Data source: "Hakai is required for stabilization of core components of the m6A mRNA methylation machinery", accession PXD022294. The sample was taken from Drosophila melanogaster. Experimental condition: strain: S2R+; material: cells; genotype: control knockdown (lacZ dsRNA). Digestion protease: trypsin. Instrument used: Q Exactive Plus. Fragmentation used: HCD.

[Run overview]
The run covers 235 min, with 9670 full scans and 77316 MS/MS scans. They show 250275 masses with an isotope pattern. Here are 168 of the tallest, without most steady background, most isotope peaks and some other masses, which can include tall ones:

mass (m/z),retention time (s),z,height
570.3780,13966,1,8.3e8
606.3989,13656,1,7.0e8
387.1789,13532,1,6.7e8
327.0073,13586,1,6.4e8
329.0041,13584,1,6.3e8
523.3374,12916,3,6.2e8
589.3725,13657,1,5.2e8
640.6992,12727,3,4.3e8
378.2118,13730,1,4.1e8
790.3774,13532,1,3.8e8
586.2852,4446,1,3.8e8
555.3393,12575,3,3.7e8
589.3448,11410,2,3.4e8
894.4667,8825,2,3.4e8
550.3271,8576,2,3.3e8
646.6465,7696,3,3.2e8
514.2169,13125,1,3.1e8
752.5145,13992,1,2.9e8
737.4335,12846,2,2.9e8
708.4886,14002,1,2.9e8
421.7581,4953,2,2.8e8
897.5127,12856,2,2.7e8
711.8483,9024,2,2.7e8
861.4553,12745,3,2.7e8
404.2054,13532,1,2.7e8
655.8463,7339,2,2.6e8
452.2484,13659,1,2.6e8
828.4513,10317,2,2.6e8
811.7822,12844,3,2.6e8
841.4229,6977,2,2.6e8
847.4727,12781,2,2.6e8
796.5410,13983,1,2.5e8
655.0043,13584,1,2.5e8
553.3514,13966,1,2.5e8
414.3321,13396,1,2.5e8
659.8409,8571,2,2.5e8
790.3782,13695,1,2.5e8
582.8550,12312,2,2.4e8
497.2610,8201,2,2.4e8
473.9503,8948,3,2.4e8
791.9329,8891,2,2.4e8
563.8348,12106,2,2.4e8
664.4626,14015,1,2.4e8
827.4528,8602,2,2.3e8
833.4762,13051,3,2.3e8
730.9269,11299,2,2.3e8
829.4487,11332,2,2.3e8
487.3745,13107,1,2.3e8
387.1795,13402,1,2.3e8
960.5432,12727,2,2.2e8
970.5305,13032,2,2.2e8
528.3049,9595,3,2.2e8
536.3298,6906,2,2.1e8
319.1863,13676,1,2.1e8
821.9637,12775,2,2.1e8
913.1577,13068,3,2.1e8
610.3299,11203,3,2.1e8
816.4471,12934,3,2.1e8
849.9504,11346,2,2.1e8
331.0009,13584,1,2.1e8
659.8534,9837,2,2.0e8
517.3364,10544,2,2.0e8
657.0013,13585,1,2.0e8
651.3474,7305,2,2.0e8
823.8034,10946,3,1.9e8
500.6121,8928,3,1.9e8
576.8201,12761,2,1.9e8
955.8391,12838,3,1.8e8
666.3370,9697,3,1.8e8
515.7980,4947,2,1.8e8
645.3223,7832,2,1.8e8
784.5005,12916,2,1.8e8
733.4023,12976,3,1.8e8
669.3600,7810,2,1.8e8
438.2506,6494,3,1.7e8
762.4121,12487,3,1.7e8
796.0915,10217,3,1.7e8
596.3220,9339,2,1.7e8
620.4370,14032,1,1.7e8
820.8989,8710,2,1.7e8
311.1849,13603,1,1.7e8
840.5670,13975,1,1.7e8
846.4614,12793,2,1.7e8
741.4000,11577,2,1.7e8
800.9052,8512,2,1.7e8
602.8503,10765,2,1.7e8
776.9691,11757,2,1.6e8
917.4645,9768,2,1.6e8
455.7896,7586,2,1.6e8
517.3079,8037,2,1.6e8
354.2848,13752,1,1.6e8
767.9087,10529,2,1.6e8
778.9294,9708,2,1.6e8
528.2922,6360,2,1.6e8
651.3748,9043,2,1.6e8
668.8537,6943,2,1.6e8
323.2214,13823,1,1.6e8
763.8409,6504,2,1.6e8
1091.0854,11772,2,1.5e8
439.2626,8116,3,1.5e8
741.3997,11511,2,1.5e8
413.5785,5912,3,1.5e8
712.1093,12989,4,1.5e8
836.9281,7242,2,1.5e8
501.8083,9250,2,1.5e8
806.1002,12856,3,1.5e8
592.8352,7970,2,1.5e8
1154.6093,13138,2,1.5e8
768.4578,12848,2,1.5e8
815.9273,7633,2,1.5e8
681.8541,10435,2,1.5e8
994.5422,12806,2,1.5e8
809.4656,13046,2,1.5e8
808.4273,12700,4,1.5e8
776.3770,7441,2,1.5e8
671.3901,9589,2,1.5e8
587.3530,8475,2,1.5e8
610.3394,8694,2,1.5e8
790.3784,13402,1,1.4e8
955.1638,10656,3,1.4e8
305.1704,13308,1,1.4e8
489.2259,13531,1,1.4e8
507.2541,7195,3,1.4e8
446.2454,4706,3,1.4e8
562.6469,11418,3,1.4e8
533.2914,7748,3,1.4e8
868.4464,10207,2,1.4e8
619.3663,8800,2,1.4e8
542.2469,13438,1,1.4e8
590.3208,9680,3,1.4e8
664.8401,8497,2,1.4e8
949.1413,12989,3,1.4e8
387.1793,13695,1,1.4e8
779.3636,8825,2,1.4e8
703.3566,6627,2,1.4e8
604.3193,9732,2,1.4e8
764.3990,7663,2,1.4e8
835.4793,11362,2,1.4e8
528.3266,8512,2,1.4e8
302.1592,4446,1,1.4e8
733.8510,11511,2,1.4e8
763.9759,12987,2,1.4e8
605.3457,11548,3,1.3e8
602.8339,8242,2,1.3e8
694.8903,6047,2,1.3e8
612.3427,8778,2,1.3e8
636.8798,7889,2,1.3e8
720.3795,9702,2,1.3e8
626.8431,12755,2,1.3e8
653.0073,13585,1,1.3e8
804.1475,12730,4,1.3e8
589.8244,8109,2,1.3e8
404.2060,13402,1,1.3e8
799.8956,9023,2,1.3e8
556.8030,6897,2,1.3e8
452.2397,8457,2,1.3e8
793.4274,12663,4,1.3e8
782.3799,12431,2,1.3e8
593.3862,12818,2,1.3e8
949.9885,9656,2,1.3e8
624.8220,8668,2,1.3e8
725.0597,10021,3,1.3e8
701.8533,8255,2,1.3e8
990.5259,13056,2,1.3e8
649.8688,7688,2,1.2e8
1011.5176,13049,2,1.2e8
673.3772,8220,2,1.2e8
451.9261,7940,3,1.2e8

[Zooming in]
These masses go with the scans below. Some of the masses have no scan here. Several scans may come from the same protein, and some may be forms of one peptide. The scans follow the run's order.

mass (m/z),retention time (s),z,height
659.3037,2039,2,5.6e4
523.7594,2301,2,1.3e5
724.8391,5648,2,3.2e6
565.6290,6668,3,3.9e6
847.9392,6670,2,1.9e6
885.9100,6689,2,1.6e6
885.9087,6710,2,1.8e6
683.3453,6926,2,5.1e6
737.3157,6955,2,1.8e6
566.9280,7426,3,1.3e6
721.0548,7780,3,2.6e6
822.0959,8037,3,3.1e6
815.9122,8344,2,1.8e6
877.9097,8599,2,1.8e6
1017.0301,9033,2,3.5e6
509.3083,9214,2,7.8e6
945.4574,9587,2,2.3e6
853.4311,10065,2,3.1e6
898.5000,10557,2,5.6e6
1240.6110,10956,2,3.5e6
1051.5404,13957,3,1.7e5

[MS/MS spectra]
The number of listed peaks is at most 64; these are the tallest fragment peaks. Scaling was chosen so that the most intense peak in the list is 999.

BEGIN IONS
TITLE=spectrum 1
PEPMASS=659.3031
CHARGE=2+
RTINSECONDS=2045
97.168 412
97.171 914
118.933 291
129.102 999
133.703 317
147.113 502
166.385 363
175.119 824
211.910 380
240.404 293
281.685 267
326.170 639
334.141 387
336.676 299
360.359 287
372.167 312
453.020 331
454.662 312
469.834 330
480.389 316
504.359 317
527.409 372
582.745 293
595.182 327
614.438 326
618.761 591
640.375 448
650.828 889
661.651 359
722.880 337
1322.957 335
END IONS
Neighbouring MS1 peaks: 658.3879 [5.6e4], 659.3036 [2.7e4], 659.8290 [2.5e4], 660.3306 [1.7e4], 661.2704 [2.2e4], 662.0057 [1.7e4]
Best match: none found

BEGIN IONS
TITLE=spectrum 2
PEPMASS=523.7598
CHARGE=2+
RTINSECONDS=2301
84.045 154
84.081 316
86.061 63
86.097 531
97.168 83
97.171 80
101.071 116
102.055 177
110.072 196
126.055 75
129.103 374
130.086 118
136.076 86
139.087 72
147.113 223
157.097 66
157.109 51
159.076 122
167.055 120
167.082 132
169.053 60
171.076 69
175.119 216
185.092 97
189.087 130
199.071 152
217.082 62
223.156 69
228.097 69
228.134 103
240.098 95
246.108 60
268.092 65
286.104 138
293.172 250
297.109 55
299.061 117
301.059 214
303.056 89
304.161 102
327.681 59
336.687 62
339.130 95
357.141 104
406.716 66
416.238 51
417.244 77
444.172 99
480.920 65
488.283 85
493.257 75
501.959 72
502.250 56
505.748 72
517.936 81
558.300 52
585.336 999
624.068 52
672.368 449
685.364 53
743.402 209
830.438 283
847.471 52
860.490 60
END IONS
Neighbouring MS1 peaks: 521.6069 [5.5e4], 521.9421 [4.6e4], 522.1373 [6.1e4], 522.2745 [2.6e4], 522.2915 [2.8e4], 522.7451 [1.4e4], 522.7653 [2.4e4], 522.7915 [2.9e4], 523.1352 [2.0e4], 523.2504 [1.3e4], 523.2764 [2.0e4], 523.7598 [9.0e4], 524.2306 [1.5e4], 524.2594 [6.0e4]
Best match: ESSASPALER (99%)
Annotated peaks:
84.045  imm E-18
86.097  imm L/I
102.055  a1
157.097  int SP-28
157.109  y1-18
159.076  int SA
167.082  int SP-18
175.119  y1
185.092  int SP
189.087  a2
199.071  b2-18
217.082  b2
228.097  int SSA-18
246.108  int SSA
286.104  b3-18
293.172  y5^2
304.161  y2
327.681  y6-18^2
336.687  y6^2
357.141  b4-18
406.716  y8-18^2
417.244  y3
444.172  b5-18
488.283  y4
585.336  y5
672.368  y6
743.402  y7
830.438  y8

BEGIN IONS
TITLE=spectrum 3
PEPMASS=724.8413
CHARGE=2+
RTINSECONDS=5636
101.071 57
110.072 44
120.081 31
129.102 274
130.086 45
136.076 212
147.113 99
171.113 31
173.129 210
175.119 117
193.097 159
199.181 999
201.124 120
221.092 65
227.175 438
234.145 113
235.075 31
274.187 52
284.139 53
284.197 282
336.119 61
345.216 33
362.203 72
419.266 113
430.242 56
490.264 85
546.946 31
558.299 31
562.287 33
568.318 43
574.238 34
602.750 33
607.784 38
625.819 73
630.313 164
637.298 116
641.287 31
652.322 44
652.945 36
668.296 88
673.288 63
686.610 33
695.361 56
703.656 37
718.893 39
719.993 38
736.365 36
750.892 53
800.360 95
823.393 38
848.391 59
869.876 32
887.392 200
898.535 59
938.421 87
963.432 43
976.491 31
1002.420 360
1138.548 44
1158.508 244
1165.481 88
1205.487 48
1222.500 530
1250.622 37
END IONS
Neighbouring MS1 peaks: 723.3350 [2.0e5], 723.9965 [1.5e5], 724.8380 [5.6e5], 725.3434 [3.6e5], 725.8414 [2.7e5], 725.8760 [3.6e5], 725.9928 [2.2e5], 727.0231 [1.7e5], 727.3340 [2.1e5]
Best match: LLGYDSYM(+15.99)QQSK (99%)
Annotated peaks:
101.071  imm Q
129.102  y1-18
130.086  y1-17
136.076  imm Y
147.113  y1
171.113  int LG
193.097  int GY-28
199.181  a2
221.092  int GY
227.175  b2
234.145  y2
284.197  b3
336.119  int GYD
362.203  y3
490.264  y4
562.287  b5
574.238  y9-18^2
602.750  y10-18^2
637.298  y5
668.296  y11^2
736.365  y6-64
800.360  y6
823.393  y7-64
887.392  y7
938.421  y8-64
1002.420  y8
1158.508  y10-64
1165.481  y9
1205.487  y10-17
1222.500  y10

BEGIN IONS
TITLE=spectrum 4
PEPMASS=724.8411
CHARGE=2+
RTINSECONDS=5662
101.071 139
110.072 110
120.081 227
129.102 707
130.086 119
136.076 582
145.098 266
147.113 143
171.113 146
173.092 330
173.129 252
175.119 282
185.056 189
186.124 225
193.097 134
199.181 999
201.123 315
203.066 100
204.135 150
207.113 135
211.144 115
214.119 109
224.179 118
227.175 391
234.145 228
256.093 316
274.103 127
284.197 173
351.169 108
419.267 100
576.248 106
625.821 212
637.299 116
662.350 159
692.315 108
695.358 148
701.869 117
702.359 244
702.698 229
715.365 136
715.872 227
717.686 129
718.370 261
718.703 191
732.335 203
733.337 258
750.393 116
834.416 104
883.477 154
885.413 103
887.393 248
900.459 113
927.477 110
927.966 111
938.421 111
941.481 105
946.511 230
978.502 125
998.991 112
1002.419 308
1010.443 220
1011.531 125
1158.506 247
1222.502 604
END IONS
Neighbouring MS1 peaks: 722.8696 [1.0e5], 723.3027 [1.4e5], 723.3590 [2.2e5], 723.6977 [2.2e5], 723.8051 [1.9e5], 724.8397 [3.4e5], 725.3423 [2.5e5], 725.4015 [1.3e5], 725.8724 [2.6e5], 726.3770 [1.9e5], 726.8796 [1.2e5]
Same precursor as scan 3 and at about the same time. The peaks in common include scan 3's b2, b3, y1, y2, y5, y7, y8 and y10.
Best match: LLGYDSYM(+15.99)QQSK (99%)
Annotated peaks:
101.071  imm Q
129.102  y1-18
130.086  y1-17
136.076  imm Y
147.113  y1
199.181  a2
227.175  b2
234.145  y2
284.197  b3
637.299  y5
887.393  y7
938.421  y8-64
1002.419  y8
1158.506  y10-64
1222.502  y10

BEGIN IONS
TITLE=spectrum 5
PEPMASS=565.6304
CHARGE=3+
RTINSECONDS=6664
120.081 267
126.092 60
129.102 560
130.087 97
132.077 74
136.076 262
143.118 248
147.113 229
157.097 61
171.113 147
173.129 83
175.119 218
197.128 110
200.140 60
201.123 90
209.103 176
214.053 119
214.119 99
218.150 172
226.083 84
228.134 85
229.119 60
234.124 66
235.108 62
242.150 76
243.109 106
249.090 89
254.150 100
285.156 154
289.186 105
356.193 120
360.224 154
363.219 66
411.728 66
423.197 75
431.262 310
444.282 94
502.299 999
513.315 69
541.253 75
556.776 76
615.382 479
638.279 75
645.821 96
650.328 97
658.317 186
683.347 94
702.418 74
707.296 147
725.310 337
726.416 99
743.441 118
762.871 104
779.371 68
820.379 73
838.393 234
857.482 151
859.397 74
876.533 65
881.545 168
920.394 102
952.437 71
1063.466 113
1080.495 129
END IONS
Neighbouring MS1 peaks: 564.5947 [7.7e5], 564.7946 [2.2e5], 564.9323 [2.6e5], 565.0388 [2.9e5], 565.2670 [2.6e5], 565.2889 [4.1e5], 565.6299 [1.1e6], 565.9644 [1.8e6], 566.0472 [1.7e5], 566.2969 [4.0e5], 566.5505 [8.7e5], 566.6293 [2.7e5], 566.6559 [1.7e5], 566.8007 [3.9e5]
Best match: KDYGSSSLNQLAAAAAK (99%)
Annotated peaks:
129.102  y1-18
130.087  y1-17
136.076  imm Y
147.113  y1
200.140  y2-18
201.123  y2-17
214.119  int AAA
218.150  y2
228.134  int LN
242.150  int QL
243.109  int NQ
285.156  int AAAA
289.186  y3
356.193  int LNQ
360.224  y4
431.262  y5
502.299  y6
615.382  y7
638.279  b6
707.296  b7-18
725.310  b7
726.416  y8-17
743.441  y8
820.379  b8-18
838.393  b8
857.482  y9
952.437  b9
1063.466  b10-17
1080.495  b10

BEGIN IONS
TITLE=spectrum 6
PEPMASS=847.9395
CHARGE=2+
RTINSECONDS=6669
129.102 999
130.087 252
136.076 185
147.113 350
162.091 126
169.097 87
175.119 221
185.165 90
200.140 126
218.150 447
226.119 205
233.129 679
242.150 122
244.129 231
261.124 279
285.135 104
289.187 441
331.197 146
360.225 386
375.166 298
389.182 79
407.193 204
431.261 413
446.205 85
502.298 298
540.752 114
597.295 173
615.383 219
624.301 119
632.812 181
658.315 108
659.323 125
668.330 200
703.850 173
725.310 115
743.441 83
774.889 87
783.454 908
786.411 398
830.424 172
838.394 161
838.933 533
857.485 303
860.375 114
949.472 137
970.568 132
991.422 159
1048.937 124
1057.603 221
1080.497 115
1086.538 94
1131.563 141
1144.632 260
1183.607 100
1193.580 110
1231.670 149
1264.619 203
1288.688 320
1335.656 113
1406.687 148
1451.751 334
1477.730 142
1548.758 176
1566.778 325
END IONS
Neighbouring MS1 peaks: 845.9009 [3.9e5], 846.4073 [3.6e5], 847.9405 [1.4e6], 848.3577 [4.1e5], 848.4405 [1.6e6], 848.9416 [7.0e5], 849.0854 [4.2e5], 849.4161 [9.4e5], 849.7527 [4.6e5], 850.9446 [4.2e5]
Same neutral mass as scan 5, in a different charge state and at about the same time. Recurring here: scan 5's y2, y3, y4, y5, y6, y7, y8 and y9.
Best match: KDYGSSSLNQLAAAAAK (99%)
Annotated peaks:
129.102  y1-18
130.087  y1-17
136.076  imm Y
147.113  y1
200.140  y2-18
218.150  y2
226.119  b2-18
242.150  int QL
244.129  b2
289.187  y3
360.225  y4
389.182  b3-18
407.193  b3
431.261  y5
446.205  b4-18
502.298  y6
540.752  b10^2
597.295  b11^2
615.383  y7
624.301  b12-17^2
632.812  b12^2
659.323  b13-18^2
668.330  b13^2
703.850  b14^2
725.310  b7
743.441  y8
774.889  b16^2
838.394  b8
838.933  prec-18^2
857.485  y9
970.568  y10
1057.603  y11
1080.497  b10
1144.632  y12
1193.580  b11
1231.670  y13
1264.619  b12
1288.688  y14
1335.656  b13
1406.687  b14
1451.751  y15
1477.730  b15
1548.758  b16
1566.778  y16

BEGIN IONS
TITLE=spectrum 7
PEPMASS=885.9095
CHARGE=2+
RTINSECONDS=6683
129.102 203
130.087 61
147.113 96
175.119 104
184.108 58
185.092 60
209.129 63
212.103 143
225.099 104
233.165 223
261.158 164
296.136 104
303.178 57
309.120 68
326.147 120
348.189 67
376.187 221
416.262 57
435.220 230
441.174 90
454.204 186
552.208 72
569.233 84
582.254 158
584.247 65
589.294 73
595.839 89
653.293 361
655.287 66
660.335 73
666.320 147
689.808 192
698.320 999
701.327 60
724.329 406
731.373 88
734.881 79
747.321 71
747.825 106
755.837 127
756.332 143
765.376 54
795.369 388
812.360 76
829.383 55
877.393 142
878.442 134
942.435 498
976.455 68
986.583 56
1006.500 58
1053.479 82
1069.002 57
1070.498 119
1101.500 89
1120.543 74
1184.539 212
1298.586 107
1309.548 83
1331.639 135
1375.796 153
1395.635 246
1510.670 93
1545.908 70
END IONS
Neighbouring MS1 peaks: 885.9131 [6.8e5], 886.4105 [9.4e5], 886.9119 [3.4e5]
Best match: LFDPNNQFAAAM(+15.99)SSNK (99%)
Annotated peaks:
129.102  y1-18
130.087  y1-17
147.113  y1
184.108  int PN-28
212.103  int PN
233.165  a2
261.158  b2
326.147  int PNN
348.189  y3
376.187  b3
435.220  y4
441.174  int DPNN
454.204  int PNNQ
582.254  y5
589.294  y6-64
653.293  y6
660.335  y7-64
666.320  y13-64^2
689.808  y13-17^2
698.320  y13^2
701.327  b6
724.329  y7
731.373  y8-64
747.321  y14-17^2
747.825  y14-17^2 M+1
755.837  y14^2
756.332  y14^2 M+1
795.369  y8
812.360  b7-17
829.383  b7
877.393  prec-17^2
878.442  y9-64
942.435  y9
976.455  b8
1006.500  y10-64
1053.479  y10-17
1070.498  y10
1101.500  b10-17
1120.543  y11-64
1184.539  y11
1298.586  y12
1331.639  y13-64
1395.635  y13
1510.670  b14

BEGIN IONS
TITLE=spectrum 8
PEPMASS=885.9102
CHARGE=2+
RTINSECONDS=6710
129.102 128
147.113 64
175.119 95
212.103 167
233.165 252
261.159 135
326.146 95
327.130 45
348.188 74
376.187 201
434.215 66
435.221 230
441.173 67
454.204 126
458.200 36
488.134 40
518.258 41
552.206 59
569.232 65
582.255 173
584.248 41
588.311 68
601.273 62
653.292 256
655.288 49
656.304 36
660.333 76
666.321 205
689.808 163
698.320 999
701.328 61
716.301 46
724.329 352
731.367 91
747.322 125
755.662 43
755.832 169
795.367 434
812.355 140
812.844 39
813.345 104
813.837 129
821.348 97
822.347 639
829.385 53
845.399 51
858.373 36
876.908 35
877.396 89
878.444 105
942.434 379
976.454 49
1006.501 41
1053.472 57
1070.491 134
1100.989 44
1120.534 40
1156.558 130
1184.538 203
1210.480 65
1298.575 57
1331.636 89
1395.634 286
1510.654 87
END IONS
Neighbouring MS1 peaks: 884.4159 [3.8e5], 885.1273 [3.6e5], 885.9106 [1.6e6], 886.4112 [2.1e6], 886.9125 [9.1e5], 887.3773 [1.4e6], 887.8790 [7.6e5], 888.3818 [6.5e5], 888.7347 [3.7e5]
The same precursor as scan 7 and at about the same time. The peaks in common include that scan's y8, y9, y10, y11, y12, y13, y13^2 and y14^2.
Best match: LFDPNNQFAAAM(+15.99)SSNK (99%)
Annotated peaks:
129.102  y1-18
147.113  y1
212.103  int PN
233.165  a2
261.159  b2
326.146  int PNN
327.130  int DPN
348.188  y3
376.187  b3
435.221  y4
441.173  int DPNN
454.204  int PNNQ
518.258  y5-64
582.255  y5
601.273  int PNNQF
653.292  y6
660.333  y7-64
666.321  y13-64^2
689.808  y13-17^2
698.320  y13^2
701.328  b6
724.329  y7
731.367  y8-64
747.322  y14-17^2
755.832  y14^2
795.367  y8
812.355  b7-17
829.385  b7
876.908  prec-18^2
877.396  prec-17^2
942.434  y9
976.454  b8
1006.501  y10-64
1053.472  y10-17
1070.491  y10
1120.534  y11-64
1184.538  y11
1298.575  y12
1331.636  y13-64
1395.634  y13
1510.654  b14

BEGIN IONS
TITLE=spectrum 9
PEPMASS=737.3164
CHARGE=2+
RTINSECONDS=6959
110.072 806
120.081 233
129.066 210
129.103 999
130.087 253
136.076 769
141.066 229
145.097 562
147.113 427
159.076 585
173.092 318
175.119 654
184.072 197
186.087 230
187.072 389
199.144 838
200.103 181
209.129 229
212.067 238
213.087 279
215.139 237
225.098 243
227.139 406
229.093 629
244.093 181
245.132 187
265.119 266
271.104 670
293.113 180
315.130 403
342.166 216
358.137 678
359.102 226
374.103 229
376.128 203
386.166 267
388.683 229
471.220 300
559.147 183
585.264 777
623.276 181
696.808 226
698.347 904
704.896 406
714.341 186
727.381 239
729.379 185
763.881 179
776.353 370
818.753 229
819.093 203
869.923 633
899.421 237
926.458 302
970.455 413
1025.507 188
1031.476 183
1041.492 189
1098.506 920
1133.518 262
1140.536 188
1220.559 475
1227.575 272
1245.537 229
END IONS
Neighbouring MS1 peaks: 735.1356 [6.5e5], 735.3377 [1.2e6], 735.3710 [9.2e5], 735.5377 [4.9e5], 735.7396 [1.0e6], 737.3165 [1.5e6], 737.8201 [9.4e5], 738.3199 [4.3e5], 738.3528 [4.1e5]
Best match: NNM(+15.99)GDDILNLSHD (99%)
Annotated peaks:
110.072  imm H
212.067  b2-17
229.093  b2
271.104  y2
358.137  y3
359.102  b3-17
376.128  b3
471.220  y4
585.264  y5
623.276  y11^2
698.347  y6
926.458  y8
1041.492  y9
1098.506  y10
1245.537  y11

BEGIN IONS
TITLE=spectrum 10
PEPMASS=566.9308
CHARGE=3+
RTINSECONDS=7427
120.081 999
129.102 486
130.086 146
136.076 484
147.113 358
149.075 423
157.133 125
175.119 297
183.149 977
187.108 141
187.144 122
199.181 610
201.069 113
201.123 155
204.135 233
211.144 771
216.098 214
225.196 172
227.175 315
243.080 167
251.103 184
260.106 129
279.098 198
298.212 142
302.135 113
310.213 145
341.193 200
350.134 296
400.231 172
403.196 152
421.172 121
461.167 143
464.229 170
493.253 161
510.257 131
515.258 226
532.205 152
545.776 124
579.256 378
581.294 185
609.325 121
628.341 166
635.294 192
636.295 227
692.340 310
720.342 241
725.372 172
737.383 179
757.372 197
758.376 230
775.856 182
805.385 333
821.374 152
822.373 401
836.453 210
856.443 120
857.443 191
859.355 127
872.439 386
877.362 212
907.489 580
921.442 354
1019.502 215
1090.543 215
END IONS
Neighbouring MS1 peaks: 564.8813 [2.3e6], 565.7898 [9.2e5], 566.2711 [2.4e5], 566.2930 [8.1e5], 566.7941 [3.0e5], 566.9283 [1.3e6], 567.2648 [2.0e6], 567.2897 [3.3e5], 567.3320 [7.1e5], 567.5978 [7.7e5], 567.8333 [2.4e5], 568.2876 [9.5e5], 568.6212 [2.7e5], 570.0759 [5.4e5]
Best match: MQDYAAFFQQQHGK (90%)
Annotated peaks:
120.081  imm F
129.102  y1-18
130.086  y1-17
136.076  imm Y
147.113  y1
187.108  y2-17
204.135  y2
243.080  b2-17
260.106  b2
341.193  y3
350.134  int DYA
421.172  int DYAA
510.257  y8^2
545.776  y9^2
581.294  y10^2
720.342  y12^2
725.372  y6
775.856  y13-17^2
872.439  y7
1019.502  y8
1090.543  y9

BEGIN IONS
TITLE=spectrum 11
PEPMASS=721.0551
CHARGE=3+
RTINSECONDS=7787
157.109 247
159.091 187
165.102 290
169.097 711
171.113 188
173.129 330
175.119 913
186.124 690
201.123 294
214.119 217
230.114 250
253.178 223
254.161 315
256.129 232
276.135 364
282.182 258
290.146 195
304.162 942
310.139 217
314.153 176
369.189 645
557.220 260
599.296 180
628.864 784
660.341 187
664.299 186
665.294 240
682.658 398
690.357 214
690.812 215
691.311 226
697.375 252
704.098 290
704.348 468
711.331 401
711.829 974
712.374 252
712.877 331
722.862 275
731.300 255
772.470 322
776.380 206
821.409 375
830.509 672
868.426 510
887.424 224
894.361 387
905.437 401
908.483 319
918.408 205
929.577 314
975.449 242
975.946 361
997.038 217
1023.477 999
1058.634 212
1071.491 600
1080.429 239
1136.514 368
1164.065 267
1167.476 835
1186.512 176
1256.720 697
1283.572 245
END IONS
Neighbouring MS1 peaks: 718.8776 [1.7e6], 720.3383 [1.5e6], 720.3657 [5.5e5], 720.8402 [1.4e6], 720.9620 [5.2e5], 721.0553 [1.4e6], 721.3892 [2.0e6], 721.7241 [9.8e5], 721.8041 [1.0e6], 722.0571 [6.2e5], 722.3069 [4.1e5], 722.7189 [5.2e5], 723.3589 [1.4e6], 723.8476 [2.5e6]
Best match: APSSNAYTLPTEVSLQQVKK (90%)
Annotated peaks:
169.097  b2
256.129  b3
628.864  y11^2
691.311  b7
697.375  y19^3
830.509  y7
887.424  b9-18
905.437  b9
929.577  y8
997.038  y18^2
1256.720  y11
Further peaks fit a co-eluting peptide: RPDSAFFWEER, 2+, precursor 720.34. Ions: y1 175.119, b2 254.161, y2 304.162, b3 369.189, y8 1071.491, b9 1136.514, y9 1186.512, y10 1283.572

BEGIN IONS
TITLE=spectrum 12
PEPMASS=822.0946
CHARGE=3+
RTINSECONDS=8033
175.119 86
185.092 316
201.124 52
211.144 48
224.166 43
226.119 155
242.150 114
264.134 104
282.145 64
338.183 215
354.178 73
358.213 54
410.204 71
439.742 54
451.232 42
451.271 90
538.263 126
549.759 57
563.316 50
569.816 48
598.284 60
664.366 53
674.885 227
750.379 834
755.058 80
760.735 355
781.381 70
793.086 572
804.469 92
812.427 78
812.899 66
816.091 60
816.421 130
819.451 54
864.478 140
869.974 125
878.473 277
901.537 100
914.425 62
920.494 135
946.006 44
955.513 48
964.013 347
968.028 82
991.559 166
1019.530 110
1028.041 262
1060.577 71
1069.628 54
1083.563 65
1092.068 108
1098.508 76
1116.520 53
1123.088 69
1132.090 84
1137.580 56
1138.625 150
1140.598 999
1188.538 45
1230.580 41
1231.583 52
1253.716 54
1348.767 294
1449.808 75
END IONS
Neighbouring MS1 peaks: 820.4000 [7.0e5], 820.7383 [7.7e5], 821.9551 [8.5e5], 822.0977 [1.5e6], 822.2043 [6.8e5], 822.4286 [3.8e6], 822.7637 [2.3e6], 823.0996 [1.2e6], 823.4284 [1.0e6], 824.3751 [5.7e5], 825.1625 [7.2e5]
Best match: SPPQQSTTSTTPLFIKPSVEYR (99%)
Annotated peaks:
175.119  y1
185.092  b2
211.144  int PL
226.119  int PQ
264.134  b3-18
282.145  b3
338.183  y2
354.178  int PQQ
358.213  int PLF
410.204  b4
439.742  y7^2
451.232  int PPQQ
538.263  b5
569.816  y9^2
674.885  y11^2
750.379  y6
760.735  y20^3
793.086  y21^3
816.091  prec-18^3
816.421  prec-17^3
819.451  y14^2
869.974  y15^2
878.473  y7
914.425  b9
920.494  y16^2
964.013  y17^2
991.559  y8
1019.530  y18-17^2
1028.041  y18^2
1083.563  y19-17^2
1092.068  y19^2
1098.508  b11-18
1116.520  b11
1132.090  y20-17^2
1138.625  y9
1140.598  y20^2
1348.767  y11
1449.808  y12
Further peaks fit a co-eluting peptide: ALLHTQEPVAPPSRPSPVGPPSPAPTSSVIVAK, 4+, precursor 821.96. Ions: y9 901.537, b10 1060.577, y11 1069.628, y13 1253.716

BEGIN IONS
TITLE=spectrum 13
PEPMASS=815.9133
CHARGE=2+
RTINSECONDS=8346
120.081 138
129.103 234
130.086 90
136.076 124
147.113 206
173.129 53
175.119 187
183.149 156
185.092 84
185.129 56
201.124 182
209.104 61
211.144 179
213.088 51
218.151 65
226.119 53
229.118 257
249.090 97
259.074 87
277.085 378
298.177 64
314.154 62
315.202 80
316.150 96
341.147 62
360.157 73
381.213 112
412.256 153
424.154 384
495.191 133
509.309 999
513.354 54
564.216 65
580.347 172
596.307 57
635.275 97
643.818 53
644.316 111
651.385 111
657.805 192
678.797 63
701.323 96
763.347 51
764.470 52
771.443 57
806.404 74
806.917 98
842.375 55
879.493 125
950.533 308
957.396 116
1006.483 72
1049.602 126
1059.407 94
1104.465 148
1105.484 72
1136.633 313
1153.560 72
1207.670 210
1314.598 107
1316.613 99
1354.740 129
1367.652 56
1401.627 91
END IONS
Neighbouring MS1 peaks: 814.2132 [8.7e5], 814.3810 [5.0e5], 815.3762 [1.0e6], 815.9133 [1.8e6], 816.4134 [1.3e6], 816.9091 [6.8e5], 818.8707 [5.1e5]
Best match: M(+15.99)EFASVADLAAPPPAK (99%)
Annotated peaks:
120.081  imm F
129.103  y1-18
130.086  y1-17
147.113  y1
185.129  int LA
201.124  y2-17
213.088  b2-64
218.151  y2
229.118  int DL
249.090  a2
259.074  b2-18
277.085  b2
298.177  y3-17
315.202  y3
360.157  b3-64
412.256  y4
424.154  b3
495.191  b4
509.309  y5
564.216  b5-18
580.347  y6
651.385  y7
764.470  y8
879.493  y9
950.533  y10
1049.602  y11
1136.633  y12
1207.670  y13
1316.613  b13
1354.740  y14

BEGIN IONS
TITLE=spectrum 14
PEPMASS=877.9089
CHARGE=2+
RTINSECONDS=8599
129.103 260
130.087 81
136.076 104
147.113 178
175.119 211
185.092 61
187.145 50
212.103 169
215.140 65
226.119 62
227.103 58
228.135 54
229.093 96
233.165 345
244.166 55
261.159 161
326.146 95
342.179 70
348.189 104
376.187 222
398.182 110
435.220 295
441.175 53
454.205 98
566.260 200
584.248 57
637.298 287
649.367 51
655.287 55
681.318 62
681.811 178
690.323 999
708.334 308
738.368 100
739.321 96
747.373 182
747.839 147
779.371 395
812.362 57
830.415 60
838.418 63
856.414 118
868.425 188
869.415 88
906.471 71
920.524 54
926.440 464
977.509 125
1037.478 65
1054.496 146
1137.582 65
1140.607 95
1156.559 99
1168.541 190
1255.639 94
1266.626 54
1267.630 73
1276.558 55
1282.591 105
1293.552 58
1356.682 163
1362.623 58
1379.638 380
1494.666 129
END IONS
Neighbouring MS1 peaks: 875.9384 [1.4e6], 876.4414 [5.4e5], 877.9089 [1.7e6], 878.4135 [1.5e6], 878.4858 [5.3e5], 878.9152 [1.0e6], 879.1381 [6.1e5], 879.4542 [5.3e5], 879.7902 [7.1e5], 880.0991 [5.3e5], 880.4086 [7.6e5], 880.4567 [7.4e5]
Relative to scan 7, the neutral mass is about 16.00 Da lighter. Shared peaks include that scan's b2, b3, y1, y3 and y4. Shifted by that mass: that scan's b14 to 1494.666, y5 to 566.260, y6 to 637.298, y7 to 708.334, y8 to 779.371.
Best match: LFDPNNQFAAAMSSNK (99%)
Annotated peaks:
129.103  y1-18
130.087  y1-17
147.113  y1
212.103  int PN
229.093  int NN
233.165  a2
261.159  b2
326.146  int PNN
348.189  y3
376.187  b3
435.220  y4
441.175  int DPNN
454.205  int PNNQ
566.260  y5
637.298  y6
681.318  y13-18^2
681.811  y13-17^2
690.323  y13^2
708.334  y7
739.321  y14-17^2
747.839  y14^2
779.371  y8
812.362  b7-17
926.440  y9
1037.478  y10-17
1054.496  y10
1168.541  y11
1282.591  y12
1362.623  y13-17
1379.638  y13
1494.666  b14

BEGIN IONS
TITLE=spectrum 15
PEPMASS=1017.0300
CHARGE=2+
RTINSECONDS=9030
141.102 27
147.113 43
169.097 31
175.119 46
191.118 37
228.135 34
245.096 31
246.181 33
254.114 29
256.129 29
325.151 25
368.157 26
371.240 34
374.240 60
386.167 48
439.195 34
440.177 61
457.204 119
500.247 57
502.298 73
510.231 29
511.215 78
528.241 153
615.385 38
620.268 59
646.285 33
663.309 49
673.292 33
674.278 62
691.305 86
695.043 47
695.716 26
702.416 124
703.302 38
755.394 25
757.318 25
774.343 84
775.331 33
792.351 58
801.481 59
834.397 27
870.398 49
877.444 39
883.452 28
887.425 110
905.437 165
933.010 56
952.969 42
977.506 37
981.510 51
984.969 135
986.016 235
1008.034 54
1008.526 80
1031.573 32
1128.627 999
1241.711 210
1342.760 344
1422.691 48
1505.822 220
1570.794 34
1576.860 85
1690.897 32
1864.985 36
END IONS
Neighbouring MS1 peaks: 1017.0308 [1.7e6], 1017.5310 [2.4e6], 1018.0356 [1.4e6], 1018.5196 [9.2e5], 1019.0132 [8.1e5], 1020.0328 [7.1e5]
Compared with scan 11, the neutral mass is about 128.10 Da lighter. Shared peaks include scan 11's b2, b3, b7 and b9. Shifted by that mass: that scan's y7 to 702.416 (y6 here), y8 to 801.481 (y7 here), y11 to 1128.627 (y10 here).
Best match: APSSNAYTLPTEVSLQQVK (99%)
Annotated peaks:
141.102  a2
147.113  y1
169.097  b2
228.135  a3
246.181  y2
256.129  b3
325.151  b4-18
374.240  y3
386.167  int PSSN
439.195  b5-18
440.177  b5-17
457.204  b5
500.247  a6
502.298  y4
510.231  b6-18
511.215  b6-17
528.241  b6
615.385  y5
620.268  int PSSNAY
663.309  a7
673.292  b7-18
674.278  b7-17
691.305  b7
702.416  y6
774.343  b8-18
775.331  b8-17
792.351  b8
801.481  y7
877.444  a9
887.425  b9-18
905.437  b9
981.510  y18^2
1008.034  prec-18^2
1008.526  prec-17^2
1031.573  y9
1128.627  y10
1241.711  y11
1342.760  y12
1505.822  y13
1576.860  y14
1690.897  y15

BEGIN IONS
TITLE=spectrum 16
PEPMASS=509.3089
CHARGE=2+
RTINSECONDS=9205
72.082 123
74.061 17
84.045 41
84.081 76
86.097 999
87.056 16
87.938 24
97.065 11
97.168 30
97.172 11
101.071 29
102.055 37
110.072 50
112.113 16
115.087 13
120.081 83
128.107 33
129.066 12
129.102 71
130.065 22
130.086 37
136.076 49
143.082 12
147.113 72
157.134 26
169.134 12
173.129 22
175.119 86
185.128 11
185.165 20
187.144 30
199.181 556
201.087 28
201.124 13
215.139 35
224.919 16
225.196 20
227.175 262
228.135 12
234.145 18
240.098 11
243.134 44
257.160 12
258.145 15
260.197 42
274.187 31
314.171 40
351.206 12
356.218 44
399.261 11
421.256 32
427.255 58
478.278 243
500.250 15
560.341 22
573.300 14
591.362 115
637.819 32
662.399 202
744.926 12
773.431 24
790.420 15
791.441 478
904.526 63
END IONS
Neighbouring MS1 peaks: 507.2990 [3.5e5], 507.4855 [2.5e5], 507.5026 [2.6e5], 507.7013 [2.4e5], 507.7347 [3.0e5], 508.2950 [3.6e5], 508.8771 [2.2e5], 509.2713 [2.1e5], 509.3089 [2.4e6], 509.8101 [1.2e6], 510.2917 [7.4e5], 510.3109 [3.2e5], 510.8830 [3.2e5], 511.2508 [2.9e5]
Best match: LLEAIGFVR (99%)
Annotated peaks:
72.082  imm V
84.045  imm E-18
86.097  imm L/I
102.055  imm E
120.081  imm F
157.134  int AI-28
175.119  y1
185.128  int AI
199.181  a2
201.087  int EA
215.139  int LE-28
227.175  b2
243.134  int LE
257.160  y2-17
274.187  y2
314.171  int LEA
356.218  b3
399.261  a4
421.256  y3
427.255  b4
478.278  y4
591.362  y5
662.399  y6
773.431  y7-18
791.441  y7
904.526  y8

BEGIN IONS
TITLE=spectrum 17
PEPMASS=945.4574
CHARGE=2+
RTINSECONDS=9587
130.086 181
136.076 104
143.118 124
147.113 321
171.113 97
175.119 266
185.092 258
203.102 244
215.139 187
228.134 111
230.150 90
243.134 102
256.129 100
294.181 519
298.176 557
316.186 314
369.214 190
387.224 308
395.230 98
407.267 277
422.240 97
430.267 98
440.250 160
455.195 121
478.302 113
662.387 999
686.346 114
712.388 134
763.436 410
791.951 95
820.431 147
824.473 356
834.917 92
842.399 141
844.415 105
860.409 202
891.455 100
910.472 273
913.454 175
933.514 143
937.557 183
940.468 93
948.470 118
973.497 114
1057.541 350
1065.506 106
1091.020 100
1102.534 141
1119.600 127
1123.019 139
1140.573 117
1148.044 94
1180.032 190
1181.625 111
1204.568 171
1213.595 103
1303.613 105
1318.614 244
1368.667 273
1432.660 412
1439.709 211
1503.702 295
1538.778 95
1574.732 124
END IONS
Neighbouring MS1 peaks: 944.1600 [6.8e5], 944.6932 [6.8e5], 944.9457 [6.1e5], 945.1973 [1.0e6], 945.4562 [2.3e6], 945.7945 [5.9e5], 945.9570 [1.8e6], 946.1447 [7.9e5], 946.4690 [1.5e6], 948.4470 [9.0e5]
Best match: TTLAANNM(+15.99)FM(+15.99)TPSALFK (99%)
Annotated peaks:
130.086  y1-17
147.113  y1
185.092  b2-18
203.102  b2
215.139  int TL
256.129  int PSA
294.181  y2
298.176  b3-18
316.186  b3
369.214  b4-18
387.224  b4
407.267  y3
440.250  b5-18
478.302  y4
662.387  y6
686.346  b7
763.436  y7
844.415  y15^2
910.472  y8
1057.541  y9
1140.573  y10-64
1204.568  y10
1318.614  y11
1368.667  y12-64
1432.660  y12
1439.709  y13-64
1503.702  y13
1574.732  y14

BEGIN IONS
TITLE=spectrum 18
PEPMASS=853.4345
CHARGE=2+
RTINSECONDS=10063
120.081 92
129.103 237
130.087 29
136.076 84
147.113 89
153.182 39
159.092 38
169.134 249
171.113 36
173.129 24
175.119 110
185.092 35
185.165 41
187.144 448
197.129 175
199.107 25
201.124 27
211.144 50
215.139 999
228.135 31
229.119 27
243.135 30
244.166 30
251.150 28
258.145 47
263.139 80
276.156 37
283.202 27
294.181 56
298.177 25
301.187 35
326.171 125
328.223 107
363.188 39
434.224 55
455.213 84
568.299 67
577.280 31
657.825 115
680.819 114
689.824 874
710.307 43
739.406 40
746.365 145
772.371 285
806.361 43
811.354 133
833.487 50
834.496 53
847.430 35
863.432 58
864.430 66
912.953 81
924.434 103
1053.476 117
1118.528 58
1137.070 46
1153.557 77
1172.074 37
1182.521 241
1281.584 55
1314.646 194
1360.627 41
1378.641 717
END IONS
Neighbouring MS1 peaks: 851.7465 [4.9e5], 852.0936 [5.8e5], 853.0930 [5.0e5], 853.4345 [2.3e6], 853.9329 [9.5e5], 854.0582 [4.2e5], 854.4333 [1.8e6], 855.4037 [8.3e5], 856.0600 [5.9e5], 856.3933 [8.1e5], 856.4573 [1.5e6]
Best match: TLIPVEELTEM(+15.99)ASEK (99%)
Annotated peaks:
129.103  y1-18
130.087  y1-17
147.113  y1
187.144  a2
197.129  b2-18
201.124  int VE-28
211.144  int IP
215.139  b2
229.119  int VE
243.135  int EL
258.145  y2-18
276.156  y2
326.171  int PVE
328.223  b3
363.188  y3
434.224  y4
455.213  int PVEE
568.299  int PVEEL
657.825  y12-64^2
680.819  y12-18^2
689.824  y12^2
710.307  y6
746.365  y13^2
811.354  y7
924.434  y8
1053.476  y9
1118.528  y10-64
1182.521  y10
1281.584  y11
1314.646  y12-64
1360.627  y12-18
1378.641  y12

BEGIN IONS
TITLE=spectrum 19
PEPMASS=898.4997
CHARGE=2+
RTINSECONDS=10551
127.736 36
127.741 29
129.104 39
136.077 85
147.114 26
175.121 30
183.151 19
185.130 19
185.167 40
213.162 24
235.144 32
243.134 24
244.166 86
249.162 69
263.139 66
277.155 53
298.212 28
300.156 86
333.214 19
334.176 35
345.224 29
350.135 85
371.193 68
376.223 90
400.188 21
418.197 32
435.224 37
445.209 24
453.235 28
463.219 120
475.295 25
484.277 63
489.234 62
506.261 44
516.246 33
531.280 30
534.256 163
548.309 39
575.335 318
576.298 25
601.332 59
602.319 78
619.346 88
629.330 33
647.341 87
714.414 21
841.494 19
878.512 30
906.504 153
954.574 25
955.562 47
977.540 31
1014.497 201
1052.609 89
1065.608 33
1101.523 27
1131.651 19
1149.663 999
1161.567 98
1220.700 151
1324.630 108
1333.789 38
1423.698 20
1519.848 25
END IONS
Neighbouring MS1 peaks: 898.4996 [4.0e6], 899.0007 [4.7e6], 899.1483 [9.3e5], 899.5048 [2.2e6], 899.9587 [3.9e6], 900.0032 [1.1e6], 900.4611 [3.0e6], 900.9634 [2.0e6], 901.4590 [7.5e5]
Best match: LYGELAPPGALLGSGGVPK (99%)
Annotated peaks:
129.104  y1-18
136.077  imm Y
147.114  y1
185.130  int LA
243.134  int EL
244.166  y2
249.162  a2
277.155  b2
298.212  int ALL
300.156  int GEL
334.176  b3
350.135  int YGE
371.193  int GELA
435.224  a4
445.209  b4-18
463.219  b4
548.309  a5
575.335  y13^2
576.298  b5
601.332  y7
619.346  a6
629.330  b6-18
647.341  b6
714.414  y8
955.562  y11
1052.609  y12
1131.651  y13-18
1149.663  y13
1220.700  y14
1333.789  y15
1519.848  y17

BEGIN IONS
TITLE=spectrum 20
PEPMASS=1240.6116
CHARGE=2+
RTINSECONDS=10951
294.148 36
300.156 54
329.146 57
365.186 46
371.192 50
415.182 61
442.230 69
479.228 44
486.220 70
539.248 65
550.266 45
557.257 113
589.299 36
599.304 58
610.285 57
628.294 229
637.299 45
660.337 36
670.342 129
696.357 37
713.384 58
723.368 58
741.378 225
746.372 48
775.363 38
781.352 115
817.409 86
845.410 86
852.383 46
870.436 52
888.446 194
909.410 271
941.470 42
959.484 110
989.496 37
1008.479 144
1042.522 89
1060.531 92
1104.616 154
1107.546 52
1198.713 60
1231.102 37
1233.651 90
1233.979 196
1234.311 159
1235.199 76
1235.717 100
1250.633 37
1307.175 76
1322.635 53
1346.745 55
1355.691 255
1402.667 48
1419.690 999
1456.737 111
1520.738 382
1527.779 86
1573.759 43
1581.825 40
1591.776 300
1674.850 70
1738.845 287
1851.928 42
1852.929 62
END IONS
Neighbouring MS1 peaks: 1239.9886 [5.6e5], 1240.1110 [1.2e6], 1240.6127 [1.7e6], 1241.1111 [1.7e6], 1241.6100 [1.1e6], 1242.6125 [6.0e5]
Best match: AAADLDALFATPSGAVVGAGSSANAM(+15.99)K via the M+1 peak (99%)
Annotated peaks:
294.148  y2
300.156  int ADL
329.146  b4
365.186  y3
371.192  int AADL
415.182  int ADLD
442.230  b5
479.228  y4
539.248  b6-18
550.266  y5
557.257  b6
610.285  b7-18
628.294  b7
637.299  y6
713.384  a8
723.368  b8-18
741.378  b8
781.352  y8
845.410  y10-64
852.383  y9
870.436  b9-18
888.446  b9
909.410  y10
941.470  b10-18
959.484  b10
1008.479  y11
1042.522  b11-18
1060.531  b11
1107.546  y12
1231.102  prec-18^2
1322.635  y15
1355.691  y16-64
1402.667  y16-17
1419.690  y16
1456.737  y17-64
1520.738  y17
1527.779  y18-64
1573.759  y18-18
1591.776  y18
1674.850  y19-64
1738.845  y19
1851.928  y20
1852.929  y20 M+1

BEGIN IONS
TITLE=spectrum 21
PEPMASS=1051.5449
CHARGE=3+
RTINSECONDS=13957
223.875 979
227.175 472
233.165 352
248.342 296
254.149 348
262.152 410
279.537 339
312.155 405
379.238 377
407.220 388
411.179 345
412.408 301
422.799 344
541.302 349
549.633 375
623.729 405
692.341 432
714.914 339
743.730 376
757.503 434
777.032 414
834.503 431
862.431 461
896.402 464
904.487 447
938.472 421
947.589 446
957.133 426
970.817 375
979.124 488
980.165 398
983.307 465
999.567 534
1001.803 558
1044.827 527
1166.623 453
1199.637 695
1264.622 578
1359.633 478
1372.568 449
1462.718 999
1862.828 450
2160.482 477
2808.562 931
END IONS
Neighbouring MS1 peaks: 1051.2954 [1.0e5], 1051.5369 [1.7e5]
Best match: no confident match

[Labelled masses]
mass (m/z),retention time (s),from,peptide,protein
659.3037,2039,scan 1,unknown,-
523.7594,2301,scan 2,ESSASPALER,CG4751
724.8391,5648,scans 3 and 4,LLGYDSYM(+15.99)QQSK,CG4751
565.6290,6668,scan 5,KDYGSSSLNQLAAAAAK,CG4751
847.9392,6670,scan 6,KDYGSSSLNQLAAAAAK,CG4751
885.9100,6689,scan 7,LFDPNNQFAAAM(+15.99)SSNK,CG4751
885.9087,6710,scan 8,LFDPNNQFAAAM(+15.99)SSNK,CG4751
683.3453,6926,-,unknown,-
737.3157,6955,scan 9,NNM(+15.99)GDDILNLSHD,CG4751
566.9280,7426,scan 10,MQDYAAFFQQQHGK,CG4751
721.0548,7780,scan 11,APSSNAYTLPTEVSLQQVKK,Pngl
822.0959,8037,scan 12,SPPQQSTTSTTPLFIKPSVEYR,Pngl
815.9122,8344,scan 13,M(+15.99)EFASVADLAAPPPAK,CG4751
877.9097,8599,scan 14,LFDPNNQFAAAMSSNK,CG4751
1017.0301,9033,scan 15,APSSNAYTLPTEVSLQQVK,Pngl
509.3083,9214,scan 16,LLEAIGFVR,Pngl
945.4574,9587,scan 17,TTLAANNM(+15.99)FM(+15.99)TPSALFK,CG4751
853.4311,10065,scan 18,TLIPVEELTEM(+15.99)ASEK,Pngl
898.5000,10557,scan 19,LYGELAPPGALLGSGGVPK,CG4751
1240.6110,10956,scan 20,AAADLDALFATPSGAVVGAGSSANAM(+15.99)K via the M+1 peak,CG4751
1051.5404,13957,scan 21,unknown,-

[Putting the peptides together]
- Scans 2, 3, 4, 5, 6, 7, 8, 9, 10, 13, 14, 17, 19 and 20: 10 peptides of MPN domain-containing protein CG4751 (CG4751, Q9VKJ1). These scans cover residues 795-811, 997-1008, 1083-1098, 1161-1187, 1221-1234, 1244-1260, 1286-1295, 1360-1378, 1381-1396 and 1400-1412 of its 1412 residues.
- Scans 11, 12, 15, 16 and 18: 5 peptides of Peptide-N(4)-(N-acetyl-beta-glucosaminyl)asparagine amidase (Pngl, Q7KRR5). These scans cover residues 78-106, 126-147 and 187-201 of its 631 residues.